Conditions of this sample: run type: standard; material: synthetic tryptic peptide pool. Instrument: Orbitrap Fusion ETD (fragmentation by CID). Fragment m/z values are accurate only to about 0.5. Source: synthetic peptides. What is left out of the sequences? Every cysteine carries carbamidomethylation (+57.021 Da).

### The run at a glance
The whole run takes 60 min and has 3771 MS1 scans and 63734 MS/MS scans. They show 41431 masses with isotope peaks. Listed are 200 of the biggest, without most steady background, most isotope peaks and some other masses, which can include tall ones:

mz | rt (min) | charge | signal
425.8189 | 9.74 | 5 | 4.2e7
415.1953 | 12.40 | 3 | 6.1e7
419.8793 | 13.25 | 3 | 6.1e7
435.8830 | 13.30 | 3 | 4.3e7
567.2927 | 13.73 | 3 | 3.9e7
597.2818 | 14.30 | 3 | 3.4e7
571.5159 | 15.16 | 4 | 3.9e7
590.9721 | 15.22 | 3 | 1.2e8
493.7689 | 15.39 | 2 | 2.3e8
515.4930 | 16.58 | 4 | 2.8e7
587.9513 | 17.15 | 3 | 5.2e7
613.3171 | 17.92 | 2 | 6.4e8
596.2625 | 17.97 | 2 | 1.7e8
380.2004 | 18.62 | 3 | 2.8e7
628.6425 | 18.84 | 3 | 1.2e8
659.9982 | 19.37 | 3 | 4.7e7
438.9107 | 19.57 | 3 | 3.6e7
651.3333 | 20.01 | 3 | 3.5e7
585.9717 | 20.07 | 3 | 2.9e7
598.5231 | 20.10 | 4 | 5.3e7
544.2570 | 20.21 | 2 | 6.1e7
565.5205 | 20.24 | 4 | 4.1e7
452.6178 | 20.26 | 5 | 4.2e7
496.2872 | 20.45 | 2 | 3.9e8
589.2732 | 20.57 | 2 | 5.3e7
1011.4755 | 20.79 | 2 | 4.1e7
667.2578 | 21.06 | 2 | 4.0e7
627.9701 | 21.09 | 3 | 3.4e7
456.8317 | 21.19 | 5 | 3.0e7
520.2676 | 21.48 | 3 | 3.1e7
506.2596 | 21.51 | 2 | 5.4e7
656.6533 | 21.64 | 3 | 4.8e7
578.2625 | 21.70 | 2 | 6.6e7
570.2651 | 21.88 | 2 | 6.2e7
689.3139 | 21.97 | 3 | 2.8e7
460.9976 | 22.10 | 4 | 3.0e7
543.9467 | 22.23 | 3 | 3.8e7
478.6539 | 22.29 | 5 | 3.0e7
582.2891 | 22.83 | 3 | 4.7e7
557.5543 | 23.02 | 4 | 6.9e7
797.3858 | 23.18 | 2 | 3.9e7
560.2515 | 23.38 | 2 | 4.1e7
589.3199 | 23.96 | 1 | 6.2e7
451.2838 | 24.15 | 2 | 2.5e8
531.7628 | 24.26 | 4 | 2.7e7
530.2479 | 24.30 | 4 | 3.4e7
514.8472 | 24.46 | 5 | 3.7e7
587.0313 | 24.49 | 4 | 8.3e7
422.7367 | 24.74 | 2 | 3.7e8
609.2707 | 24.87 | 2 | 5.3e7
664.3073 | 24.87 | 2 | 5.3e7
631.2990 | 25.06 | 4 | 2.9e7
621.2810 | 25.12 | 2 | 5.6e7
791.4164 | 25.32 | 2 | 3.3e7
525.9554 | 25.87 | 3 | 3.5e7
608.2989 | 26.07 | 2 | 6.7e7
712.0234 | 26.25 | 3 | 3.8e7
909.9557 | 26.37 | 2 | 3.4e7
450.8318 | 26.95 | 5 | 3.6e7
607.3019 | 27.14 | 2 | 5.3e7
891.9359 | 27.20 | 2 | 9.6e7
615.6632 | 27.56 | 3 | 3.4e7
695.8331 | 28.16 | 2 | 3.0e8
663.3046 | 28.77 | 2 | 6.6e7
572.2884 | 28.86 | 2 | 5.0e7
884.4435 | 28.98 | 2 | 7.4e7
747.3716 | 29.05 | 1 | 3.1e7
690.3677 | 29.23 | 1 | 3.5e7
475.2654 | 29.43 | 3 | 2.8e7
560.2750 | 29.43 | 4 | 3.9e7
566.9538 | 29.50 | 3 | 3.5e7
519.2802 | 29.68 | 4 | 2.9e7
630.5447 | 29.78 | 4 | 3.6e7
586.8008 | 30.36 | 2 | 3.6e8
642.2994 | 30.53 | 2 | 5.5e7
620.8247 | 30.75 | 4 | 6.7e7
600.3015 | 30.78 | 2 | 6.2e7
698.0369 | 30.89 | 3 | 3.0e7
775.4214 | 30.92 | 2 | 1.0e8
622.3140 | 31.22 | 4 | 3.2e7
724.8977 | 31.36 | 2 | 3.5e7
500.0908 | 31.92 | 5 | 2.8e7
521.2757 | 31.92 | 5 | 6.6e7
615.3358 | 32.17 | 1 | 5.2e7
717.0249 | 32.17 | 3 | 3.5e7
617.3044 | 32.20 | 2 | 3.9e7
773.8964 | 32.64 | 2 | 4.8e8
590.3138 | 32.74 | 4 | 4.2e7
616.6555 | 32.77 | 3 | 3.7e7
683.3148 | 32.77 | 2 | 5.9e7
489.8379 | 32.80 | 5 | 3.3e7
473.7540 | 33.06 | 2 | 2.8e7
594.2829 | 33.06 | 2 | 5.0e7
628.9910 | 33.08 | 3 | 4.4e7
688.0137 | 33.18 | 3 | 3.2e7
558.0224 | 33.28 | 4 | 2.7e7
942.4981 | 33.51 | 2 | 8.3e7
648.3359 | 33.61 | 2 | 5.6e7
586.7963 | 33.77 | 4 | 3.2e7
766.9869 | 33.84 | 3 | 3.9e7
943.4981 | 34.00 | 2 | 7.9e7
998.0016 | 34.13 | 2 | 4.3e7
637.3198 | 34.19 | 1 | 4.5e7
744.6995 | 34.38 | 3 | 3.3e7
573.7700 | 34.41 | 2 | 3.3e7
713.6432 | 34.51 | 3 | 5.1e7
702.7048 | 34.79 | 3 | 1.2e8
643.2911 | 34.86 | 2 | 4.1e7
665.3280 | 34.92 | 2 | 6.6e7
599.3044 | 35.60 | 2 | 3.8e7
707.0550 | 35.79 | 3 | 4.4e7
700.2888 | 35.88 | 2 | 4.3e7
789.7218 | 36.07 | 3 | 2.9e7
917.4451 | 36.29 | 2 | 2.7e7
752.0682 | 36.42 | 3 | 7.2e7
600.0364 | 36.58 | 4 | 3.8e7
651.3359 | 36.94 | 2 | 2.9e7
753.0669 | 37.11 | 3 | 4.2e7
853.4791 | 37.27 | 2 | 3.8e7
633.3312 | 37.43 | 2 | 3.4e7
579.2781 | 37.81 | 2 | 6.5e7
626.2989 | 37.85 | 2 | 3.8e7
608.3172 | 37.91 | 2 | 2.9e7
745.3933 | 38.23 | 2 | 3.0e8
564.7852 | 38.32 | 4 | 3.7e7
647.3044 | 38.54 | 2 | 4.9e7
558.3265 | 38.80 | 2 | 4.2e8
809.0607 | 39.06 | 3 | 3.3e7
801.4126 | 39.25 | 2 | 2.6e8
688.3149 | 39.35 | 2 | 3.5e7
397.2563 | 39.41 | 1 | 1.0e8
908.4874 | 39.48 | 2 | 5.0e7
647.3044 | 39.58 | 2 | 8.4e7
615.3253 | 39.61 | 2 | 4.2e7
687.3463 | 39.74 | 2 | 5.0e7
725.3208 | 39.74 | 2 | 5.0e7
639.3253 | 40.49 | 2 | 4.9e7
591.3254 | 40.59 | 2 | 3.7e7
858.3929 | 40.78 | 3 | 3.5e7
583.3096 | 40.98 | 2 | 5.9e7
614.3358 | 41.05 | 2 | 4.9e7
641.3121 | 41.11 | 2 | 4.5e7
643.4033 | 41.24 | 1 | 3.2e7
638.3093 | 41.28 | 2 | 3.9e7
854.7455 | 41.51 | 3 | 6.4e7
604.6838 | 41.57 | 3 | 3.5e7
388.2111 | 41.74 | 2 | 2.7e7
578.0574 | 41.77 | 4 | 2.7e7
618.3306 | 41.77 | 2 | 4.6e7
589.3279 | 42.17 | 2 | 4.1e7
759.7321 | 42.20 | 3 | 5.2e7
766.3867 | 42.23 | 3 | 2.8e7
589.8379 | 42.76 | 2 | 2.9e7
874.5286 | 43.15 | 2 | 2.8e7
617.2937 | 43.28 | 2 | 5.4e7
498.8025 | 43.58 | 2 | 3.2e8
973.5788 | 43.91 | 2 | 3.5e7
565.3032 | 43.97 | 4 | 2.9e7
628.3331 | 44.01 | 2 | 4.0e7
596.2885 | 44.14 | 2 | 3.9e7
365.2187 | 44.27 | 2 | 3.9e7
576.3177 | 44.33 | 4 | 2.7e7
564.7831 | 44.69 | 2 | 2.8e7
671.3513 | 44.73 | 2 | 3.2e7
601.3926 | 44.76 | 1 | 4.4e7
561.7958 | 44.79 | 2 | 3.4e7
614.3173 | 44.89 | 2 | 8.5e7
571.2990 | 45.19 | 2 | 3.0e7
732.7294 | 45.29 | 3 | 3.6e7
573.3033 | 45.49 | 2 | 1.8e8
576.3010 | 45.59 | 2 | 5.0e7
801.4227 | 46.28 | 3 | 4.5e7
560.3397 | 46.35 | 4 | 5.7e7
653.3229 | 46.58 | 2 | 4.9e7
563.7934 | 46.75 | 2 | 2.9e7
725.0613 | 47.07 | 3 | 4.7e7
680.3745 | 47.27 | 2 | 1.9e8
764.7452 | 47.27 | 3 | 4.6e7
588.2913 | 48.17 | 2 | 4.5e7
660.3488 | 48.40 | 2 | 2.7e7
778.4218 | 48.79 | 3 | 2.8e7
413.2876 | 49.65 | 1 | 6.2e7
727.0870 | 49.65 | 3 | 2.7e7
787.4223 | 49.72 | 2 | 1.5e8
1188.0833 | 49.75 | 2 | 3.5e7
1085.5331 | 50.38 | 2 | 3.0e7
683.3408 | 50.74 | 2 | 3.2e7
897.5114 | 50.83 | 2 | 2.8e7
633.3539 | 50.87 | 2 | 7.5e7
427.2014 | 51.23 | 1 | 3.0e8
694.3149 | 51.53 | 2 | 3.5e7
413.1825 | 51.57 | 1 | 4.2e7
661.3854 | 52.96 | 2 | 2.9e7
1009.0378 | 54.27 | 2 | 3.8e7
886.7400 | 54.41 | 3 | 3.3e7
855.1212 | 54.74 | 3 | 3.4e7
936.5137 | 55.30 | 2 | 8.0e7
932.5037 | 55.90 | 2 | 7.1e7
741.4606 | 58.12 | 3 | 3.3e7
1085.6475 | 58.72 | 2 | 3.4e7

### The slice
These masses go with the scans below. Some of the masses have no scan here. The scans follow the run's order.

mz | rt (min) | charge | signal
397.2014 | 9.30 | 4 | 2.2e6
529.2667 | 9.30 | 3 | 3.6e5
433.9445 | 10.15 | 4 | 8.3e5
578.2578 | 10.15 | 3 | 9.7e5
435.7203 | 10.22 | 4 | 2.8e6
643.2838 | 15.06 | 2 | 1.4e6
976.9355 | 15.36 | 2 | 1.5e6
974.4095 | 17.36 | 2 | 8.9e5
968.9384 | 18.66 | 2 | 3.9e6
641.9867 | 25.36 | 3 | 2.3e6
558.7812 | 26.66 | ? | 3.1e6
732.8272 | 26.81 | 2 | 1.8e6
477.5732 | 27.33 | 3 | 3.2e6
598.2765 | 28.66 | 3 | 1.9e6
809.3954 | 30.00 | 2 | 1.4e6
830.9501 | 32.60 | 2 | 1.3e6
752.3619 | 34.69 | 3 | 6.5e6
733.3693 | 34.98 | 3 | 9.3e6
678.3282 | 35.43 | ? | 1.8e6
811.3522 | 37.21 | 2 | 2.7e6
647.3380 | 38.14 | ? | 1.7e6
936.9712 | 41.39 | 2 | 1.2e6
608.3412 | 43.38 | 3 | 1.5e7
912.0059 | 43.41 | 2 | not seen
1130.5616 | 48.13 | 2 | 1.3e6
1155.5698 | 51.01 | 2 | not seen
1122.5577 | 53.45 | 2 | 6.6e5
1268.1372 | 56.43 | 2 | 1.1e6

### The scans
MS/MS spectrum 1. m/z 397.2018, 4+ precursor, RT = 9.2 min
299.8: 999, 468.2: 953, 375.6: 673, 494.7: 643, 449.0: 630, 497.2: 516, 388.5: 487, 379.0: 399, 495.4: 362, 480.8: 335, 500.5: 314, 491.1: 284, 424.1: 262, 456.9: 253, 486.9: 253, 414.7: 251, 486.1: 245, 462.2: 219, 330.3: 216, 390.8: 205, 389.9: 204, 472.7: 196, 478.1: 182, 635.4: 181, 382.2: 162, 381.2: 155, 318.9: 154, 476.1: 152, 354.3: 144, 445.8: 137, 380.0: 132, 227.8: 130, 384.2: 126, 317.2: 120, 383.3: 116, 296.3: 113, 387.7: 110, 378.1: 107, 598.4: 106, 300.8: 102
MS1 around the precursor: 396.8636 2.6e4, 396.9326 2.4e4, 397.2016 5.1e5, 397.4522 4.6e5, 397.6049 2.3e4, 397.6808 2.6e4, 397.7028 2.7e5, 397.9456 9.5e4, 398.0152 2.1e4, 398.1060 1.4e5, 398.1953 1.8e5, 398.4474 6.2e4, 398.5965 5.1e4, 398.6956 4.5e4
Best hit: SPGPGHRSPDSGHVAK, secure
Peak labels: 299.8 = y_6^2 or y_9^3, 317.2 = y_3, 388.5 = b_8^2, 449.0 = y_13^3 or y_9^2, 468.2 = y_14^3, 480.8 = b_15^3, 494.7 = b_10^2, 500.5 = y_15^3, 598.4 = y_6, 635.4 = b_13^2

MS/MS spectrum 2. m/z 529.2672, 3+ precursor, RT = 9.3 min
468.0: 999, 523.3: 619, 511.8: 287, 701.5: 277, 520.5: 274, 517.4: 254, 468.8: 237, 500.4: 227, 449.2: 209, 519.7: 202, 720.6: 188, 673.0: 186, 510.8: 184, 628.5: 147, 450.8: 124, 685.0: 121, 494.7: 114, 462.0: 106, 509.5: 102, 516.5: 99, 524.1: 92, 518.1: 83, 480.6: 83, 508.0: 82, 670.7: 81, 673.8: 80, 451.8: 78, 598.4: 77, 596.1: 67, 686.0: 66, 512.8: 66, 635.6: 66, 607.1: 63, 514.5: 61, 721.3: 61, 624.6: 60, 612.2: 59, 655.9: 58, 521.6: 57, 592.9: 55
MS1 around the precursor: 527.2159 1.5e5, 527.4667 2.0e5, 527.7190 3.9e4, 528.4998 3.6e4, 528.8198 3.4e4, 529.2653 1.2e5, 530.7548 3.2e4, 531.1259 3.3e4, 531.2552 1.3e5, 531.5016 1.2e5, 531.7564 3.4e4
Best hit: SPGPGHRSPDSGHVAK, secure
Peak labels: 449.2 = y_9^2 or y_13^3, 468.0 = y_14^3, 523.3 = p-H2O^3, 598.4 = y_6, 673.0 = y_13^2, 685.0 = b_14^2, 701.5 = y_14^2, 720.6 = b_15^2

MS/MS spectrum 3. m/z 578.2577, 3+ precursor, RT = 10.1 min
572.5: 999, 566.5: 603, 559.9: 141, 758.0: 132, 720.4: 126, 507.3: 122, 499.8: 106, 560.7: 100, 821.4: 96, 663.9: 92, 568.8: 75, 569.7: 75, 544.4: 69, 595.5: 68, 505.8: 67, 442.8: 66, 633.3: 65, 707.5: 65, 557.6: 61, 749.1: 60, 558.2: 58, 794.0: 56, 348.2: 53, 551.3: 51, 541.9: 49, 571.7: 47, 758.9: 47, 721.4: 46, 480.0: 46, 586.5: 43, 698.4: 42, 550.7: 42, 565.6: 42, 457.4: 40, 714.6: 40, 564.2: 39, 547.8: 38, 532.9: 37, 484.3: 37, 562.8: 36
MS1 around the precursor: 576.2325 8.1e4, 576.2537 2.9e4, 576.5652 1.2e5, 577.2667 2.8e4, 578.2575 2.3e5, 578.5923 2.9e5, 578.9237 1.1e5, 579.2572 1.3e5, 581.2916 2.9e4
Best hit: SMTSHGSSHTSGVESGGK, secure
Peak labels: 348.2 = y_4, 507.3 = b_10^2, 566.5 = y_12^2, 572.5 = p-H2O^3, 633.3 = y_7, 663.9 = y_14^2, 707.5 = y_15^2, 720.4 = y_8, 721.4 = y_8 13C, 758.0 = y_16^2, 794.0 = b_17^2, 821.4 = y_9

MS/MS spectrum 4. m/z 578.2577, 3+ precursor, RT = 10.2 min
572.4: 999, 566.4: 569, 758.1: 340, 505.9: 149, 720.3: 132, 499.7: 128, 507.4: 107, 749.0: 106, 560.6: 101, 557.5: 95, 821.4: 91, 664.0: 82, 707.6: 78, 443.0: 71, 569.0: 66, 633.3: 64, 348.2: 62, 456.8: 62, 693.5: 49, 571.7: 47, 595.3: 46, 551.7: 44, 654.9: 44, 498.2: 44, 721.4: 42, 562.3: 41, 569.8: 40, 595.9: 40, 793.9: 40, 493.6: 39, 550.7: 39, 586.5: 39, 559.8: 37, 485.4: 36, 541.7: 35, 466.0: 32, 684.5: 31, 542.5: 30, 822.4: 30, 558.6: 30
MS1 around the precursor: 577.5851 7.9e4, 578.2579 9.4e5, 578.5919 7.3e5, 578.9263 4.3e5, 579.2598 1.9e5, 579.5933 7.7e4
Same precursor as scan 3 and at about the same time. The peaks in common include scan 3's b_17^2, y_4, y_7, y_8, y_9, y_12^2, y_14^2 and y_16^2.
Best hit: SMTSHGSSHTSGVESGGK, secure
Peak labels: 348.2 = y_4, 499.7 = y_16-H2O^3, 505.9 = y_16^3, 507.4 = b_10^2, 566.4 = y_12^2, 572.4 = p-H2O^3, 595.3 = y_13^2, 633.3 = y_7, 664.0 = y_14^2, 720.3 = y_8, 721.4 = y_8 13C, 749.0 = y_16-H2O^2, 758.1 = y_16^2, 793.9 = b_17^2, 821.4 = y_9, 822.4 = y_9 13C

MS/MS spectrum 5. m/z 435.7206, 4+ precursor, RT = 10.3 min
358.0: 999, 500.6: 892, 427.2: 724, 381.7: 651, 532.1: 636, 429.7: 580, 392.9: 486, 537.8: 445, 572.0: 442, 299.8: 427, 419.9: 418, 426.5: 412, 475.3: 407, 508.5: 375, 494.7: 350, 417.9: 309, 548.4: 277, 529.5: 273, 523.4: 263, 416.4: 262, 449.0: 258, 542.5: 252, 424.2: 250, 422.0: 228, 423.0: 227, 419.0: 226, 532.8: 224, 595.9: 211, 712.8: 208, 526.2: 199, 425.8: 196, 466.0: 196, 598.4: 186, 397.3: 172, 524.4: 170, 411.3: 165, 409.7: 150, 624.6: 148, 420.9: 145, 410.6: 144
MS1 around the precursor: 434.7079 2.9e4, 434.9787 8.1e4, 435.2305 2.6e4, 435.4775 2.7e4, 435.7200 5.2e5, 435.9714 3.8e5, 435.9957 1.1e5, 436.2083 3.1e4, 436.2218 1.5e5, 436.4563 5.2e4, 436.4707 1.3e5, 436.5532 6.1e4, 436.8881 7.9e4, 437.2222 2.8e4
Best hit: not identified

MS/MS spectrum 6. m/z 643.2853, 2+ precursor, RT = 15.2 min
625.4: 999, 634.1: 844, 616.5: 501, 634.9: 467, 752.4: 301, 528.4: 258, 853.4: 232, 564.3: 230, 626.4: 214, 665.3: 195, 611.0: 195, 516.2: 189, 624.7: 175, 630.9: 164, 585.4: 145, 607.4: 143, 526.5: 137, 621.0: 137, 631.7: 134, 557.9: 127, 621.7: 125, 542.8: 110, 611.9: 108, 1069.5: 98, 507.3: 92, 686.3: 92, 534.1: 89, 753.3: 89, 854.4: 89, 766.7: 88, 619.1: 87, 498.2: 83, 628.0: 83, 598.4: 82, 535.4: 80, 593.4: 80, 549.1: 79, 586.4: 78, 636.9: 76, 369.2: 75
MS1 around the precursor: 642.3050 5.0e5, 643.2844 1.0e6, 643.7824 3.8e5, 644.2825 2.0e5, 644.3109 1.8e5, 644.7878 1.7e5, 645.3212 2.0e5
Best hit: ESSETSTGSLCK, secure
Peak labels: 507.3 = y_4, 516.2 = b_5-H2O, 534.1 = b_5, 535.4 = y_10^2, 564.3 = y_5, 634.1 = p-H2O^2, 665.3 = y_6, 752.4 = y_7, 753.3 = y_7 13C, 853.4 = y_8, 854.4 = y_8 13C, 1069.5 = y_10

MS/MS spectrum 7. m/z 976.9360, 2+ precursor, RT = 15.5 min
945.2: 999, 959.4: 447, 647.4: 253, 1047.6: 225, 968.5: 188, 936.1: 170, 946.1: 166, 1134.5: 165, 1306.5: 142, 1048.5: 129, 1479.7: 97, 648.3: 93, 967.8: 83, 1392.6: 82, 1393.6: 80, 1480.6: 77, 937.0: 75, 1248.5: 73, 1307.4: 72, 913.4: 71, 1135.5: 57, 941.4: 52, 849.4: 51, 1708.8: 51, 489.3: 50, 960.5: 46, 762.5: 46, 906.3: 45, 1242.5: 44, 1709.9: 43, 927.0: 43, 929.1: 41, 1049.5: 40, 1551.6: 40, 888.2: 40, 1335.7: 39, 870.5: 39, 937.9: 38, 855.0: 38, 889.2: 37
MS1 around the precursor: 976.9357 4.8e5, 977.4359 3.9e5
Best hit: PM(ox)GTASGSNSPTSDSASVQR, secure
Peak labels: 489.3 = y_4, 647.4 = y_6, 648.3 = y_6 13C, 762.5 = y_7, 849.4 = y_8, 855.0 = y_18^2, 888.2 = b_10-H2O, 906.3 = b_10, 967.8 = p-H2O^2, 1047.6 = y_10, 1048.5 = y_10 13C, 1134.5 = y_11, 1135.5 = y_11 13C, 1248.5 = y_12, 1306.5 = b_14, 1307.4 = b_14 13C, 1335.7 = y_13, 1392.6 = y_14, 1393.6 = b_15, 1479.7 = y_15, 1480.6 = y_15 13C, 1551.6 = b_17, 1708.8 = y_18, 1709.9 = y_18 13C

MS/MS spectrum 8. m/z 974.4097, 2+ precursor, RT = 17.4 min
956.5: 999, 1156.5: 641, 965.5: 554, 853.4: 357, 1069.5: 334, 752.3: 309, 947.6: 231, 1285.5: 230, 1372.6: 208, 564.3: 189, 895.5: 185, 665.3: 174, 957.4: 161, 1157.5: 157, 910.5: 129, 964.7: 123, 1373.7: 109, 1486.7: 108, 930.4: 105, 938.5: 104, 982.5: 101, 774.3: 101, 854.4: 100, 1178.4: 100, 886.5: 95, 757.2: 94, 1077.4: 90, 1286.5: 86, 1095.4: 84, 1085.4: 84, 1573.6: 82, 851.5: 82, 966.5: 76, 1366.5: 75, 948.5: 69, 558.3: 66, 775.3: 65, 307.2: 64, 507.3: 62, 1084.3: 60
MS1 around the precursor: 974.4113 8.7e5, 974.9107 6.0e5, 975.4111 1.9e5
Against scan 6, the neutral mass is about 662.25 Da heavier. The peaks in common include that scan's y_4, y_5, y_6, y_7, y_8 and y_10.
Best hit: GTDSNSTESSETSTGSLCK, secure
Peak labels: 307.2 = y_2, 507.3 = y_4, 564.3 = y_5, 665.3 = y_6, 752.3 = y_7, 774.3 = b_8-H2O, 853.4 = y_8, 854.4 = y_8 13C, 886.5 = y_17-H2O^2, 895.5 = y_17^2, 965.5 = p-H2O^2, 982.5 = y_9, 1069.5 = y_10, 1077.4 = b_11-H2O, 1095.4 = b_11, 1156.5 = y_11, 1157.5 = y_11 13C, 1178.4 = b_12-H2O, 1285.5 = y_12, 1286.5 = y_12 13C, 1366.5 = b_14-H2O

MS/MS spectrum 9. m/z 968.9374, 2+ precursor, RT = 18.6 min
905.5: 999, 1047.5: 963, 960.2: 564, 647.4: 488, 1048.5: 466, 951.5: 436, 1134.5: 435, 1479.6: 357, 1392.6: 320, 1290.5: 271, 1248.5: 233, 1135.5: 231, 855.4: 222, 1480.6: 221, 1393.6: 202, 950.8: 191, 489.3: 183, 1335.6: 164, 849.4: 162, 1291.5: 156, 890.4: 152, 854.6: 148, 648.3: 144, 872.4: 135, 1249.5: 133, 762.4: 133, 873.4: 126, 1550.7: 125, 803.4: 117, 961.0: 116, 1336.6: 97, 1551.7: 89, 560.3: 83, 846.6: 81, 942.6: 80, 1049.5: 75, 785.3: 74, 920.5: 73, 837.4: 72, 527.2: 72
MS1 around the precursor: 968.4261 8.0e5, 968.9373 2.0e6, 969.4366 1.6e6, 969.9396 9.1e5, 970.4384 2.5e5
Against scan 7, this peptide measures about 16.00 Da lighter. Shared peaks include that scan's y_8, y_10, y_11, y_12, y_13, y_14, y_15 and y_18^2. Shifted by that mass: scan 7's b_10 to 890.4, b_14 to 1290.5.
Best hit: PMGTASGSNSPTSDSASVQR, secure
Peak labels: 489.3 = y_4, 527.2 = b_6-H2O, 560.3 = y_5, 647.4 = y_6, 648.3 = y_6 13C, 762.4 = y_7, 785.3 = b_9-H2O, 803.4 = b_9, 849.4 = y_8, 855.4 = y_18^2, 872.4 = b_10-H2O, 890.4 = b_10, 920.5 = y_19^2, 960.2 = p-H2O^2, 1047.5 = y_10, 1048.5 = y_10 13C, 1134.5 = y_11, 1135.5 = y_11 13C, 1248.5 = y_12, 1249.5 = y_12 13C, 1290.5 = b_14, 1291.5 = b_14 13C, 1335.6 = y_13, 1336.6 = y_13 13C, 1392.6 = y_14, 1393.6 = y_14 13C, 1479.6 = y_15, 1480.6 = y_15 13C, 1550.7 = y_16, 1551.7 = y_16 13C

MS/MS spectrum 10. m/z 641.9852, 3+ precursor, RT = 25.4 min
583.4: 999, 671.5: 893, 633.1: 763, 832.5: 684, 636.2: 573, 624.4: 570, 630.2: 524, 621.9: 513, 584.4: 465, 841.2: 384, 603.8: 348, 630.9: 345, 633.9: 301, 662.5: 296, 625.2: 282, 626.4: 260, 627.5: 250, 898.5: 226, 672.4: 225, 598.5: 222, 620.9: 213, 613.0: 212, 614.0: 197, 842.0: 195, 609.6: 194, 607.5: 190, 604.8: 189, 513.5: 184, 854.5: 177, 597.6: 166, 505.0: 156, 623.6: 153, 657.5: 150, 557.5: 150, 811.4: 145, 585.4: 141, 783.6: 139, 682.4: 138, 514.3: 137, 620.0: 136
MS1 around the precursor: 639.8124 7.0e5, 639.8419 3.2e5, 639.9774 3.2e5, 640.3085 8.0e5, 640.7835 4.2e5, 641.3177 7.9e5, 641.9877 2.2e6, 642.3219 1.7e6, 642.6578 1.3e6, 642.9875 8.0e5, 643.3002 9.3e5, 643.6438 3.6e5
Best hit: DKDGDSVHTASEVPLTPR, probable
Peak labels: 557.5 = b_11^2, 583.4 = y_5, 584.4 = y_5 13C, 621.9 = b_12^2, 636.2 = p-H2O^3, 671.5 = b_13^2, 682.4 = y_6, 783.6 = y_15^2, 811.4 = y_7, 841.2 = y_16^2, 854.5 = b_8, 898.5 = y_8

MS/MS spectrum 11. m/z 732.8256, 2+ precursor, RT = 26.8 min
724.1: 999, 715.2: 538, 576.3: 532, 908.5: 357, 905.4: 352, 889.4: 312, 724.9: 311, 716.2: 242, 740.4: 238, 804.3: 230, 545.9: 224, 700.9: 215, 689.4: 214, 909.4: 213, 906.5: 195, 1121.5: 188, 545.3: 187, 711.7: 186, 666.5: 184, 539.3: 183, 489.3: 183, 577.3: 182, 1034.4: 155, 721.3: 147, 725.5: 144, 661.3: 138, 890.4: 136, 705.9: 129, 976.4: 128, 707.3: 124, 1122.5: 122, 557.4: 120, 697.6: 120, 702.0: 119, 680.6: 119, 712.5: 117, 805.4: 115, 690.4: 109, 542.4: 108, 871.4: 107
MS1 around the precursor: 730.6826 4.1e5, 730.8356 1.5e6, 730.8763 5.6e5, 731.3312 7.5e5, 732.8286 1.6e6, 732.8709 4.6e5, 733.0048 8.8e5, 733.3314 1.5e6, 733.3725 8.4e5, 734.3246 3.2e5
Best hit: DDLSETDISNEAR, secure
Peak labels: 489.3 = y_4, 576.3 = y_5, 577.3 = y_5 13C, 661.3 = b_6, 689.4 = y_6, 690.4 = y_6 13C, 724.1 = p-H2O^2, 804.3 = y_7, 805.4 = y_7 13C, 871.4 = b_8-H2O, 889.4 = b_8, 890.4 = b_8 13C, 905.4 = y_8, 906.5 = y_8 13C, 976.4 = b_9, 1034.4 = y_9, 1121.5 = y_10, 1122.5 = y_10 13C

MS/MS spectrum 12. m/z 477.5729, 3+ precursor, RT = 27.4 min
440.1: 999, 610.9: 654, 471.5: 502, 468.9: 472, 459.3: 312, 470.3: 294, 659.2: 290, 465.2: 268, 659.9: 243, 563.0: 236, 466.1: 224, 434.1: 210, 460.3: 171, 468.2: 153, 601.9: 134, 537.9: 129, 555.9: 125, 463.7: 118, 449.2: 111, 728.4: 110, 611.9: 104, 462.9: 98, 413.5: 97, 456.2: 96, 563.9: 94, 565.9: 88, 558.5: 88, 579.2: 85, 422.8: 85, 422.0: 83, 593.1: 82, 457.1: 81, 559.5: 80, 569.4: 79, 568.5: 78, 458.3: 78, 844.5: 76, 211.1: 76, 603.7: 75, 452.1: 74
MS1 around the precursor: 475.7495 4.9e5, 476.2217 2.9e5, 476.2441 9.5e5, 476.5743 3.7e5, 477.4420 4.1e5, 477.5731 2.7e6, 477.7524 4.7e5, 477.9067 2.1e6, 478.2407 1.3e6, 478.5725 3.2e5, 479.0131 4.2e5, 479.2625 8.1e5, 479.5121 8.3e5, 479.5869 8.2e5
Best hit: LPSGDAFSSVGTHR, probable
Peak labels: 211.1 = b_2, 413.5 = y_3, 422.8 = b_9-H2O^2, 440.1 = y_13^3, 470.3 = y_4 or b_5, 471.5 = p-H2O^3, 569.4 = y_5, 601.9 = y_12-H2O^2, 610.9 = y_12^2, 659.2 = y_13^2, 844.5 = b_9-H2O

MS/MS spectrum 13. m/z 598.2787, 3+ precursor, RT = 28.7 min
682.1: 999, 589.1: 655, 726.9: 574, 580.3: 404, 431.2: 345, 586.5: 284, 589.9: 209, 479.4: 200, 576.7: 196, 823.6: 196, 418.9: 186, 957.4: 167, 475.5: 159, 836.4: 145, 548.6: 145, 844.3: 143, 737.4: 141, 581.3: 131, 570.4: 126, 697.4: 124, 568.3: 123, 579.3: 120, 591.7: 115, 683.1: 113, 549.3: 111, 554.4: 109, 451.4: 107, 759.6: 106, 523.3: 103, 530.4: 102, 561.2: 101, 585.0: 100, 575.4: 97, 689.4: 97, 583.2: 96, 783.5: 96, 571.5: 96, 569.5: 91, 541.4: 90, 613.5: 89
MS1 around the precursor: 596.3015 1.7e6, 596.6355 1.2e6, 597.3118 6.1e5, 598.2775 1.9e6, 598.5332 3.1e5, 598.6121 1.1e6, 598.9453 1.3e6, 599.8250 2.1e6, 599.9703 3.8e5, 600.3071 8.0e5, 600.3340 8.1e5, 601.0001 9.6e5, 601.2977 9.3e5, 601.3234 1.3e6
Best hit: HILDGGSGVIM(ox)EHPGEE, secure
Peak labels: 418.9 = b_9^2, 431.2 = y_4, 475.5 = b_10^2, 479.4 = y_8^2 or b_4, 568.3 = y_5, 613.5 = b_12^2, 682.1 = b_13^2, 697.4 = y_6, 737.4 = b_8, 823.6 = b_16^2, 836.4 = b_9, 844.3 = y_7, 957.4 = y_8

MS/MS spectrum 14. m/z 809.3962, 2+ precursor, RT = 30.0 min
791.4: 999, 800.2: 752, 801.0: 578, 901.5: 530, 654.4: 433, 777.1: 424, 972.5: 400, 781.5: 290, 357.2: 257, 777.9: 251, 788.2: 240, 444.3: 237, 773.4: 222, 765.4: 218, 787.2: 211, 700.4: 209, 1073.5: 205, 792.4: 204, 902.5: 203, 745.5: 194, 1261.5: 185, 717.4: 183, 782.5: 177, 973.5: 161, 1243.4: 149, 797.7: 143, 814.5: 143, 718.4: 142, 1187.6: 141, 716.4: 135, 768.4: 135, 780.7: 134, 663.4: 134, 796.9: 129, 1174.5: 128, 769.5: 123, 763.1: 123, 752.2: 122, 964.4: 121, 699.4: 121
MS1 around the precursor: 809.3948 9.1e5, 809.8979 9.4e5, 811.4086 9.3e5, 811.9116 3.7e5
Best hit: VSDENTASCPLSPIK, secure
Peak labels: 357.2 = y_3, 444.3 = y_4, 654.4 = y_6, 716.4 = y_13^2, 717.4 = b_7, 800.2 = p-H2O^2, 814.5 = y_7, 901.5 = y_8, 902.5 = y_8 13C, 964.4 = b_9, 972.5 = y_9, 973.5 = y_9 13C, 1073.5 = y_10, 1174.5 = b_11, 1187.6 = y_11, 1261.5 = b_12

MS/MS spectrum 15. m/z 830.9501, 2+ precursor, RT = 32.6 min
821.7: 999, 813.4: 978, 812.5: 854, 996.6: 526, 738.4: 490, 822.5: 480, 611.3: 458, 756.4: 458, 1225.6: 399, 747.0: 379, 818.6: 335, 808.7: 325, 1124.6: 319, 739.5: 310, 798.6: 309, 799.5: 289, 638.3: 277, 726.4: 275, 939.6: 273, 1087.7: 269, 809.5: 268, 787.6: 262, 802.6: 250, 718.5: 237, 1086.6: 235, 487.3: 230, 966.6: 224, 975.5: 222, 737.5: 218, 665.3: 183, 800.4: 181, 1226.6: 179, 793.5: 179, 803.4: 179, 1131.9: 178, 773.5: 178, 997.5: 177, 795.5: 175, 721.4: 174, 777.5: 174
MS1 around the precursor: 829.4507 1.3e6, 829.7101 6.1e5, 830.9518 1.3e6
Best hit: PAGPITQGTTVSAYVAK, secure
Peak labels: 638.3 = y_6, 665.3 = b_7, 718.5 = y_14^2, 737.5 = y_7, 747.0 = y_15^2, 773.5 = y_16-H2O^2, 821.7 = p-H2O^2, 939.6 = y_9, 996.6 = y_10, 997.5 = y_10 13C, 1124.6 = y_11, 1225.6 = y_12, 1226.6 = y_12 13C

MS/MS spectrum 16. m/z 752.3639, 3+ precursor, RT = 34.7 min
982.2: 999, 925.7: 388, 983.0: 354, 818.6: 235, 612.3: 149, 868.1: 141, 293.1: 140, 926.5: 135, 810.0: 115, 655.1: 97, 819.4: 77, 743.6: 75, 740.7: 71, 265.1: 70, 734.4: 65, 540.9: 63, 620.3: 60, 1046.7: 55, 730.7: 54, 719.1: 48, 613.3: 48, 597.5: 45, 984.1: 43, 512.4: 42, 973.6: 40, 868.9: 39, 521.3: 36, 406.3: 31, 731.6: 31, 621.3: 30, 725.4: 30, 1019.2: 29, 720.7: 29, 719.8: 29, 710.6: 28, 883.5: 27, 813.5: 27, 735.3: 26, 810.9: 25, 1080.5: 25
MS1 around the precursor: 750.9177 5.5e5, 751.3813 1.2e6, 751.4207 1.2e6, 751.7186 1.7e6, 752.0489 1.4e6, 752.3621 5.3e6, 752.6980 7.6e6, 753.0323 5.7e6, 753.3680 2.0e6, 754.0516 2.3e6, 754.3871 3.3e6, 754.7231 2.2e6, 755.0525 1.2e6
Best hit: YEIDVQAQDLGPNSIPAHCK, secure
Peak labels: 265.1 = a_2, 293.1 = b_2, 406.3 = b_3, 512.4 = y_9^2, 521.3 = b_4, 540.9 = y_10^2, 597.5 = y_11^2, 612.3 = y_5, 613.3 = y_5 13C, 620.3 = b_5, 621.3 = b_5 13C, 655.1 = y_12^2 or y_18^3, 719.1 = y_13^2, 725.4 = y_6, 813.5 = b_15-H2O^2, 818.6 = y_15^2, 868.1 = y_16^2, 925.7 = y_17^2, 982.2 = y_18^2, 1080.5 = y_10

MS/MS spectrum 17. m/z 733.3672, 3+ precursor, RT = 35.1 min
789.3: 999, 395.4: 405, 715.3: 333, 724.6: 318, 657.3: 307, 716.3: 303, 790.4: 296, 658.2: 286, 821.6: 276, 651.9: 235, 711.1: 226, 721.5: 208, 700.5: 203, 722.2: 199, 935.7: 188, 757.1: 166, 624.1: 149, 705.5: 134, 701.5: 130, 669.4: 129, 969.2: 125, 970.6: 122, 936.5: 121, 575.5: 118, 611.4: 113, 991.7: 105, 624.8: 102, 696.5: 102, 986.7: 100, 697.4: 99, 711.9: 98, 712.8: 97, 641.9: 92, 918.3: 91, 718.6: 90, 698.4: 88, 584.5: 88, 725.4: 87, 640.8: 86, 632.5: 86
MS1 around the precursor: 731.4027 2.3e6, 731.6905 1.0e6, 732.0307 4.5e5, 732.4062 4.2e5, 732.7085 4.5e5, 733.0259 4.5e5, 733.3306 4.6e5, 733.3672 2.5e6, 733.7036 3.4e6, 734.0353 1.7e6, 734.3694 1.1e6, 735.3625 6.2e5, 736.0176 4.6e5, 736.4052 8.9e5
Best hit: QENGQELSPIALEPGPEPHR, probable
Peak labels: 395.4 = y_7^2, 584.5 = b_11^2, 640.8 = b_12^2, 657.3 = y_12^2, 696.5 = b_13-H2O^2, 700.5 = y_13^2, 705.5 = b_13^2, 757.1 = y_14^2, 789.3 = y_7, 790.4 = y_7 13C, 821.6 = y_15^2, 918.3 = y_8

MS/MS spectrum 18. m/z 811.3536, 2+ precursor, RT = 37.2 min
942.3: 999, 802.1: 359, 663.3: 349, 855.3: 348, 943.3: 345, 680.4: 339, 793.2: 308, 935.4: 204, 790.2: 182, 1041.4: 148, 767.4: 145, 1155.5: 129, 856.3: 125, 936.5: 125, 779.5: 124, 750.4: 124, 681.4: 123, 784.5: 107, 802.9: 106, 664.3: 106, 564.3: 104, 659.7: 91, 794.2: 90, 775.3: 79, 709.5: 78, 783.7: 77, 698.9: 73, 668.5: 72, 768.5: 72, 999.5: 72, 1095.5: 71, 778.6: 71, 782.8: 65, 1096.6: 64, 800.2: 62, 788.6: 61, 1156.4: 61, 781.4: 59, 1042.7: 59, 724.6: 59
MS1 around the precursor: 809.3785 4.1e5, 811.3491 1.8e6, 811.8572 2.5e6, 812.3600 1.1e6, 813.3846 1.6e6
Best hit: GFVYNVSPYM(ox)EYH, secure
Peak labels: 564.3 = b_5-NH3, 663.3 = b_6-NH3, 664.3 = b_6-NH3 13C, 680.4 = b_6, 681.4 = b_6 13C, 709.5 = y_11^2, 750.4 = b_7-NH3, 767.4 = b_7, 768.5 = b_7 13C, 782.8 = y_12^2, 802.1 = p-H2O^2, 855.3 = y_6, 856.3 = y_6 13C, 942.3 = y_7, 943.3 = y_7 13C, 999.5 = a_9, 1041.4 = y_8, 1155.5 = y_9

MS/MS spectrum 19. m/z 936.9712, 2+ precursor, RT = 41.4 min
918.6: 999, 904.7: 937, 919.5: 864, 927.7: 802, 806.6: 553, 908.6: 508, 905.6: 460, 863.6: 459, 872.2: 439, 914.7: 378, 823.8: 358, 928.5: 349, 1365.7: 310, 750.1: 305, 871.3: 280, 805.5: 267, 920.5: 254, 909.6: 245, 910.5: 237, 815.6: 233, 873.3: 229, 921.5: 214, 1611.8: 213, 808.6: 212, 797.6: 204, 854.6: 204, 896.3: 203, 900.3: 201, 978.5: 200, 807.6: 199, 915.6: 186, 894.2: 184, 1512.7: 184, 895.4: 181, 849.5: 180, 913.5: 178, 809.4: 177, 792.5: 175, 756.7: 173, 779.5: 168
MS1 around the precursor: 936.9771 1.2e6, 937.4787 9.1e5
Best hit: IISSDSTGQLHLLM(ox)VNE, favoured
Peak labels: 806.6 = b_15^2, 823.8 = y_15^2, 863.6 = b_16^2, 871.3 = y_7 or b_9-H2O, 927.7 = p-H2O^2, 1365.7 = b_13, 1512.7 = b_14, 1611.8 = b_15

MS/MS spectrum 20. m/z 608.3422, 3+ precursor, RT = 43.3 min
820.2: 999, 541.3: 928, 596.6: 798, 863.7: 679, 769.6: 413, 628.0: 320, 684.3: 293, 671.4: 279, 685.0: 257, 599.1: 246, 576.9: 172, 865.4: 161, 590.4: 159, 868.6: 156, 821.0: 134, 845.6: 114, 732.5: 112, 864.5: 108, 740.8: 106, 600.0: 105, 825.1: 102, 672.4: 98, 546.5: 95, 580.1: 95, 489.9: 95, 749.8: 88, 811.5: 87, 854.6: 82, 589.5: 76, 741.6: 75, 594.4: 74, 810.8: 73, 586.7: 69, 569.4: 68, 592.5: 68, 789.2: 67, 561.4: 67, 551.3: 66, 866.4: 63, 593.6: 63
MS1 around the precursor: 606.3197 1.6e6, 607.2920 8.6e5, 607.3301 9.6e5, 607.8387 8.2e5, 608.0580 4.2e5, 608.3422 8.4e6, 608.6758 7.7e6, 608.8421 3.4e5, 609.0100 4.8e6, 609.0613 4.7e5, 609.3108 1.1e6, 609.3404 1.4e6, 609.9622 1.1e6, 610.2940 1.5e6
Best hit: PSTGLIYLIGHPEGQIK, secure
Peak labels: 489.9 = y_9^2, 546.5 = y_10^2, 551.3 = b_6-H2O, 569.4 = b_6, 576.9 = b_11^2, 628.0 = y_11^2, 671.4 = y_6, 672.4 = y_6 13C, 684.3 = y_12^2, 732.5 = b_7, 769.6 = y_14^2, 820.2 = y_15^2, 845.6 = b_8, 863.7 = y_16^2, 865.4 = y_8, 866.4 = y_8 13C

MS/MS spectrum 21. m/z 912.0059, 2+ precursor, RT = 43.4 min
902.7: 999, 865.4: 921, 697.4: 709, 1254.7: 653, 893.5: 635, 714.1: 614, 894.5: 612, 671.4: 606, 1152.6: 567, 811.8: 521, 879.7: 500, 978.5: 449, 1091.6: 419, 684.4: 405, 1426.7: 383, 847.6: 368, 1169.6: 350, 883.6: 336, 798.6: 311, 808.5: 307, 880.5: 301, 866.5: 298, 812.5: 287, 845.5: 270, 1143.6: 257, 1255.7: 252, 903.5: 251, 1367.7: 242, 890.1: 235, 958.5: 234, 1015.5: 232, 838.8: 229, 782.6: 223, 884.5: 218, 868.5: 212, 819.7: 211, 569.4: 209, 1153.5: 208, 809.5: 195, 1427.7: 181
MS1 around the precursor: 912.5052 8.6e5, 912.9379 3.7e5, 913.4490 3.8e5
Same neutral mass as scan 20, in a different charge state and at about the same time. Shared peaks include scan 20's b_6, b_8, y_6, y_8 and y_12^2.
Best hit: PSTGLIYLIGHPEGQIK, secure
Peak labels: 569.4 = b_6, 671.4 = y_6, 684.4 = y_12^2, 782.6 = b_15^2, 808.5 = y_7, 809.5 = y_7 13C, 845.5 = b_8, 865.4 = y_8, 866.5 = y_8 13C, 902.7 = p-H2O^2, 958.5 = b_9, 978.5 = y_9, 1015.5 = b_10, 1091.6 = y_10, 1152.6 = b_11, 1153.5 = b_11 13C, 1254.7 = y_11, 1255.7 = y_11 13C, 1367.7 = y_12

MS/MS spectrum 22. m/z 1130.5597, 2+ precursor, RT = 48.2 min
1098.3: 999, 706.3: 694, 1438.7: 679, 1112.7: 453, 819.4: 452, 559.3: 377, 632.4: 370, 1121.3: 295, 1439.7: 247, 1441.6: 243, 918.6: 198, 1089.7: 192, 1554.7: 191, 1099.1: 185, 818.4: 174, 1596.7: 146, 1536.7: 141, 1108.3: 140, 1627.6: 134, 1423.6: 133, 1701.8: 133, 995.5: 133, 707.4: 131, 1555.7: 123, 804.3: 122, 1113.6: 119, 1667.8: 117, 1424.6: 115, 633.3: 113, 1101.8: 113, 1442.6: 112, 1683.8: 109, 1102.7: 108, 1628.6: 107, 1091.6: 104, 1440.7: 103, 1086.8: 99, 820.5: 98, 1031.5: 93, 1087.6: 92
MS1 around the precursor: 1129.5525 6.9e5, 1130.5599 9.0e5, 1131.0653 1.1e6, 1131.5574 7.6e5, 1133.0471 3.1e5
Best hit: QSYVDAGTPM(ox)YLVIFPEGTR, probable
Peak labels: 559.3 = y_5, 706.3 = y_6, 707.4 = y_6 13C, 804.3 = b_8-H2O, 819.4 = y_7, 820.5 = y_7 13C, 918.6 = y_8, 1031.5 = y_9, 1423.6 = b_13-H2O, 1438.7 = y_12, 1439.7 = y_12 13C, 1441.6 = b_13, 1442.6 = b_13 13C, 1536.7 = b_14-H2O, 1554.7 = b_14, 1555.7 = b_14 13C, 1596.7 = y_14, 1667.8 = y_15, 1683.8 = b_15-H2O, 1701.8 = b_15

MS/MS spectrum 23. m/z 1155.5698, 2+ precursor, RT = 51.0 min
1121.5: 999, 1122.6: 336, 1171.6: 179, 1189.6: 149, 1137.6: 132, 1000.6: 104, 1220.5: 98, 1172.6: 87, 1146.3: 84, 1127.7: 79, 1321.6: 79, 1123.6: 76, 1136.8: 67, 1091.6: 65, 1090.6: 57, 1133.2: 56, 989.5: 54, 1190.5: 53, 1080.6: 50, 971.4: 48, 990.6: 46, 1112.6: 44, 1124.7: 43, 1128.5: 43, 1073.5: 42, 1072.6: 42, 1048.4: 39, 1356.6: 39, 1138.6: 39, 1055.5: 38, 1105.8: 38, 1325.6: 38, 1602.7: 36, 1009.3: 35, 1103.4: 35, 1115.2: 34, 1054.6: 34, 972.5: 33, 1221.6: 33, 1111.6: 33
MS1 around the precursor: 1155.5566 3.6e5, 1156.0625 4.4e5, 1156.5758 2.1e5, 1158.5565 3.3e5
Best hit: TIFDVGENLTVPDEFTVEER, uncertain
Peak labels: 971.4 = b_9-H2O, 989.5 = b_9, 1072.6 = b_10-H2O, 1073.5 = b_10-NH3, 1090.6 = b_10, 1121.5 = y_9, 1122.6 = y_9 13C, 1146.3 = p-H2O^2, 1171.6 = b_11-H2O, 1189.6 = b_11, 1190.5 = b_11 13C, 1220.5 = y_10, 1221.6 = y_10 13C, 1321.6 = y_11

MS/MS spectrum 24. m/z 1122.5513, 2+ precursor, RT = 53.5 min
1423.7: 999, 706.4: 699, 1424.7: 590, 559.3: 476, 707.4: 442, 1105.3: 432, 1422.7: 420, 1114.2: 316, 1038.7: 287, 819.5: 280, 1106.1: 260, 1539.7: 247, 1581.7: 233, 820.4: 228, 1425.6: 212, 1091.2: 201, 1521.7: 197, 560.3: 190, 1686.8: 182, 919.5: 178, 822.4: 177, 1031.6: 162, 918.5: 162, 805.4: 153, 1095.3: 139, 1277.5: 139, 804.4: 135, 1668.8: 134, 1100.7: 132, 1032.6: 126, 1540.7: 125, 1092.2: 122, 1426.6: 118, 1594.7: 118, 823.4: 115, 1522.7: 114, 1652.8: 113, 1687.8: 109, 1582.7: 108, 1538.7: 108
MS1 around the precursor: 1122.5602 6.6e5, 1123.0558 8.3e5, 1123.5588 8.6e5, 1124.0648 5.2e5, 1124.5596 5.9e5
Compared with scan 22, this peptide measures about 16.02 Da lighter. The peaks in common include that scan's y_5, y_6, y_7, y_8 and y_9. Moved by the same mass: scan 22's b_14 to 1538.7, y_12 to 1422.7.
Best hit: QSYVDAGTPMYLVIFPEGTR, probable
Peak labels: 559.3 = y_5, 560.3 = y_5 13C, 706.4 = y_6, 804.4 = b_8-H2O, 805.4 = b_8-NH3, 819.5 = y_7, 822.4 = b_8, 823.4 = b_8 13C, 918.5 = y_8, 919.5 = b_9, 1031.6 = y_9, 1032.6 = y_9 13C, 1422.7 = y_12, 1521.7 = b_14-NH3, 1522.7 = b_14-NH3 13C, 1538.7 = b_14, 1668.8 = b_15-NH3

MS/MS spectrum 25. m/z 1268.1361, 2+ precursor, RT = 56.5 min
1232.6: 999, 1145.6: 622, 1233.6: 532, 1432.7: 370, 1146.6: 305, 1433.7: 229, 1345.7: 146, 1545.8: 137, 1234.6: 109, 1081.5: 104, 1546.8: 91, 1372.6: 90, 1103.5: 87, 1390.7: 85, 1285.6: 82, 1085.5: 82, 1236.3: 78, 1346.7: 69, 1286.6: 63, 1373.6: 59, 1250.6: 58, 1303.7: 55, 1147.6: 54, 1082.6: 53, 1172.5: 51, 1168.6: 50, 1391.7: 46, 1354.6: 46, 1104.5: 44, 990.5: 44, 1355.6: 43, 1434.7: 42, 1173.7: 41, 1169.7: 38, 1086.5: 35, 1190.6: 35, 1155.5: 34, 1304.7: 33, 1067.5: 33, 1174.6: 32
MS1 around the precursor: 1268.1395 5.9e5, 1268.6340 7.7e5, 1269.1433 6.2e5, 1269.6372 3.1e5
Best hit: TSWLQDCVLSLSPTNDLM(ox)VIAR, probable
Peak labels: 990.5 = b_8, 1081.5 = y_19^2, 1085.5 = b_9-H2O, 1103.5 = b_9, 1104.5 = b_9 13C, 1145.6 = y_10, 1146.6 = y_10 13C, 1172.5 = b_10-H2O, 1173.7 = b_10-H2O 13C, 1190.6 = b_10, 1232.6 = y_11, 1233.6 = y_11 13C, 1285.6 = b_11-H2O, 1303.7 = b_11, 1304.7 = b_11 13C, 1345.7 = y_12, 1346.7 = y_12 13C, 1372.6 = b_12-H2O, 1390.7 = b_12, 1391.7 = b_12 13C, 1432.7 = y_13, 1433.7 = y_13 13C, 1545.8 = y_14, 1546.8 = y_14 13C

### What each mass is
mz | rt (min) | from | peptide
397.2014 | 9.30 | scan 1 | SPGPGHRSPDSGHVAK
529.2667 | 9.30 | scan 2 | SPGPGHRSPDSGHVAK
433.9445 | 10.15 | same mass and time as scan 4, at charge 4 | SMTSHGSSHTSGVESGGK
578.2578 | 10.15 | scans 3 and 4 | SMTSHGSSHTSGVESGGK
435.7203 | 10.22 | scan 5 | no label
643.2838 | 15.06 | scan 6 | ESSETSTGSLCK
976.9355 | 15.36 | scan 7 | PM(ox)GTASGSNSPTSDSASVQR
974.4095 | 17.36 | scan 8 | GTDSNSTESSETSTGSLCK
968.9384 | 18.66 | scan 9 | PMGTASGSNSPTSDSASVQR
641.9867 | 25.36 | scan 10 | DKDGDSVHTASEVPLTPR
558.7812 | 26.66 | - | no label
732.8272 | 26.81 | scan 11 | DDLSETDISNEAR
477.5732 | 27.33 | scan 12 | LPSGDAFSSVGTHR
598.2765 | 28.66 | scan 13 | HILDGGSGVIM(ox)EHPGEE
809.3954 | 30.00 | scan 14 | VSDENTASCPLSPIK
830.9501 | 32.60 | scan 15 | PAGPITQGTTVSAYVAK
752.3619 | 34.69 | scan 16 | YEIDVQAQDLGPNSIPAHCK
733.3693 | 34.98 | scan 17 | QENGQELSPIALEPGPEPHR
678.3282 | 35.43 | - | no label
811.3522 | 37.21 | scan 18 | GFVYNVSPYM(ox)EYH
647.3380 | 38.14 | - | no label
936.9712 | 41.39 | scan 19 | IISSDSTGQLHLLM(ox)VNE (uncertain)
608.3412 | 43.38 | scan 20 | PSTGLIYLIGHPEGQIK
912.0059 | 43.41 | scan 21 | PSTGLIYLIGHPEGQIK
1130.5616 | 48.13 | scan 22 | QSYVDAGTPM(ox)YLVIFPEGTR
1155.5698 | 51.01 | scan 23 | TIFDVGENLTVPDEFTVEER (uncertain)
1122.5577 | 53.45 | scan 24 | QSYVDAGTPMYLVIFPEGTR
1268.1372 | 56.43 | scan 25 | TSWLQDCVLSLSPTNDLM(ox)VIAR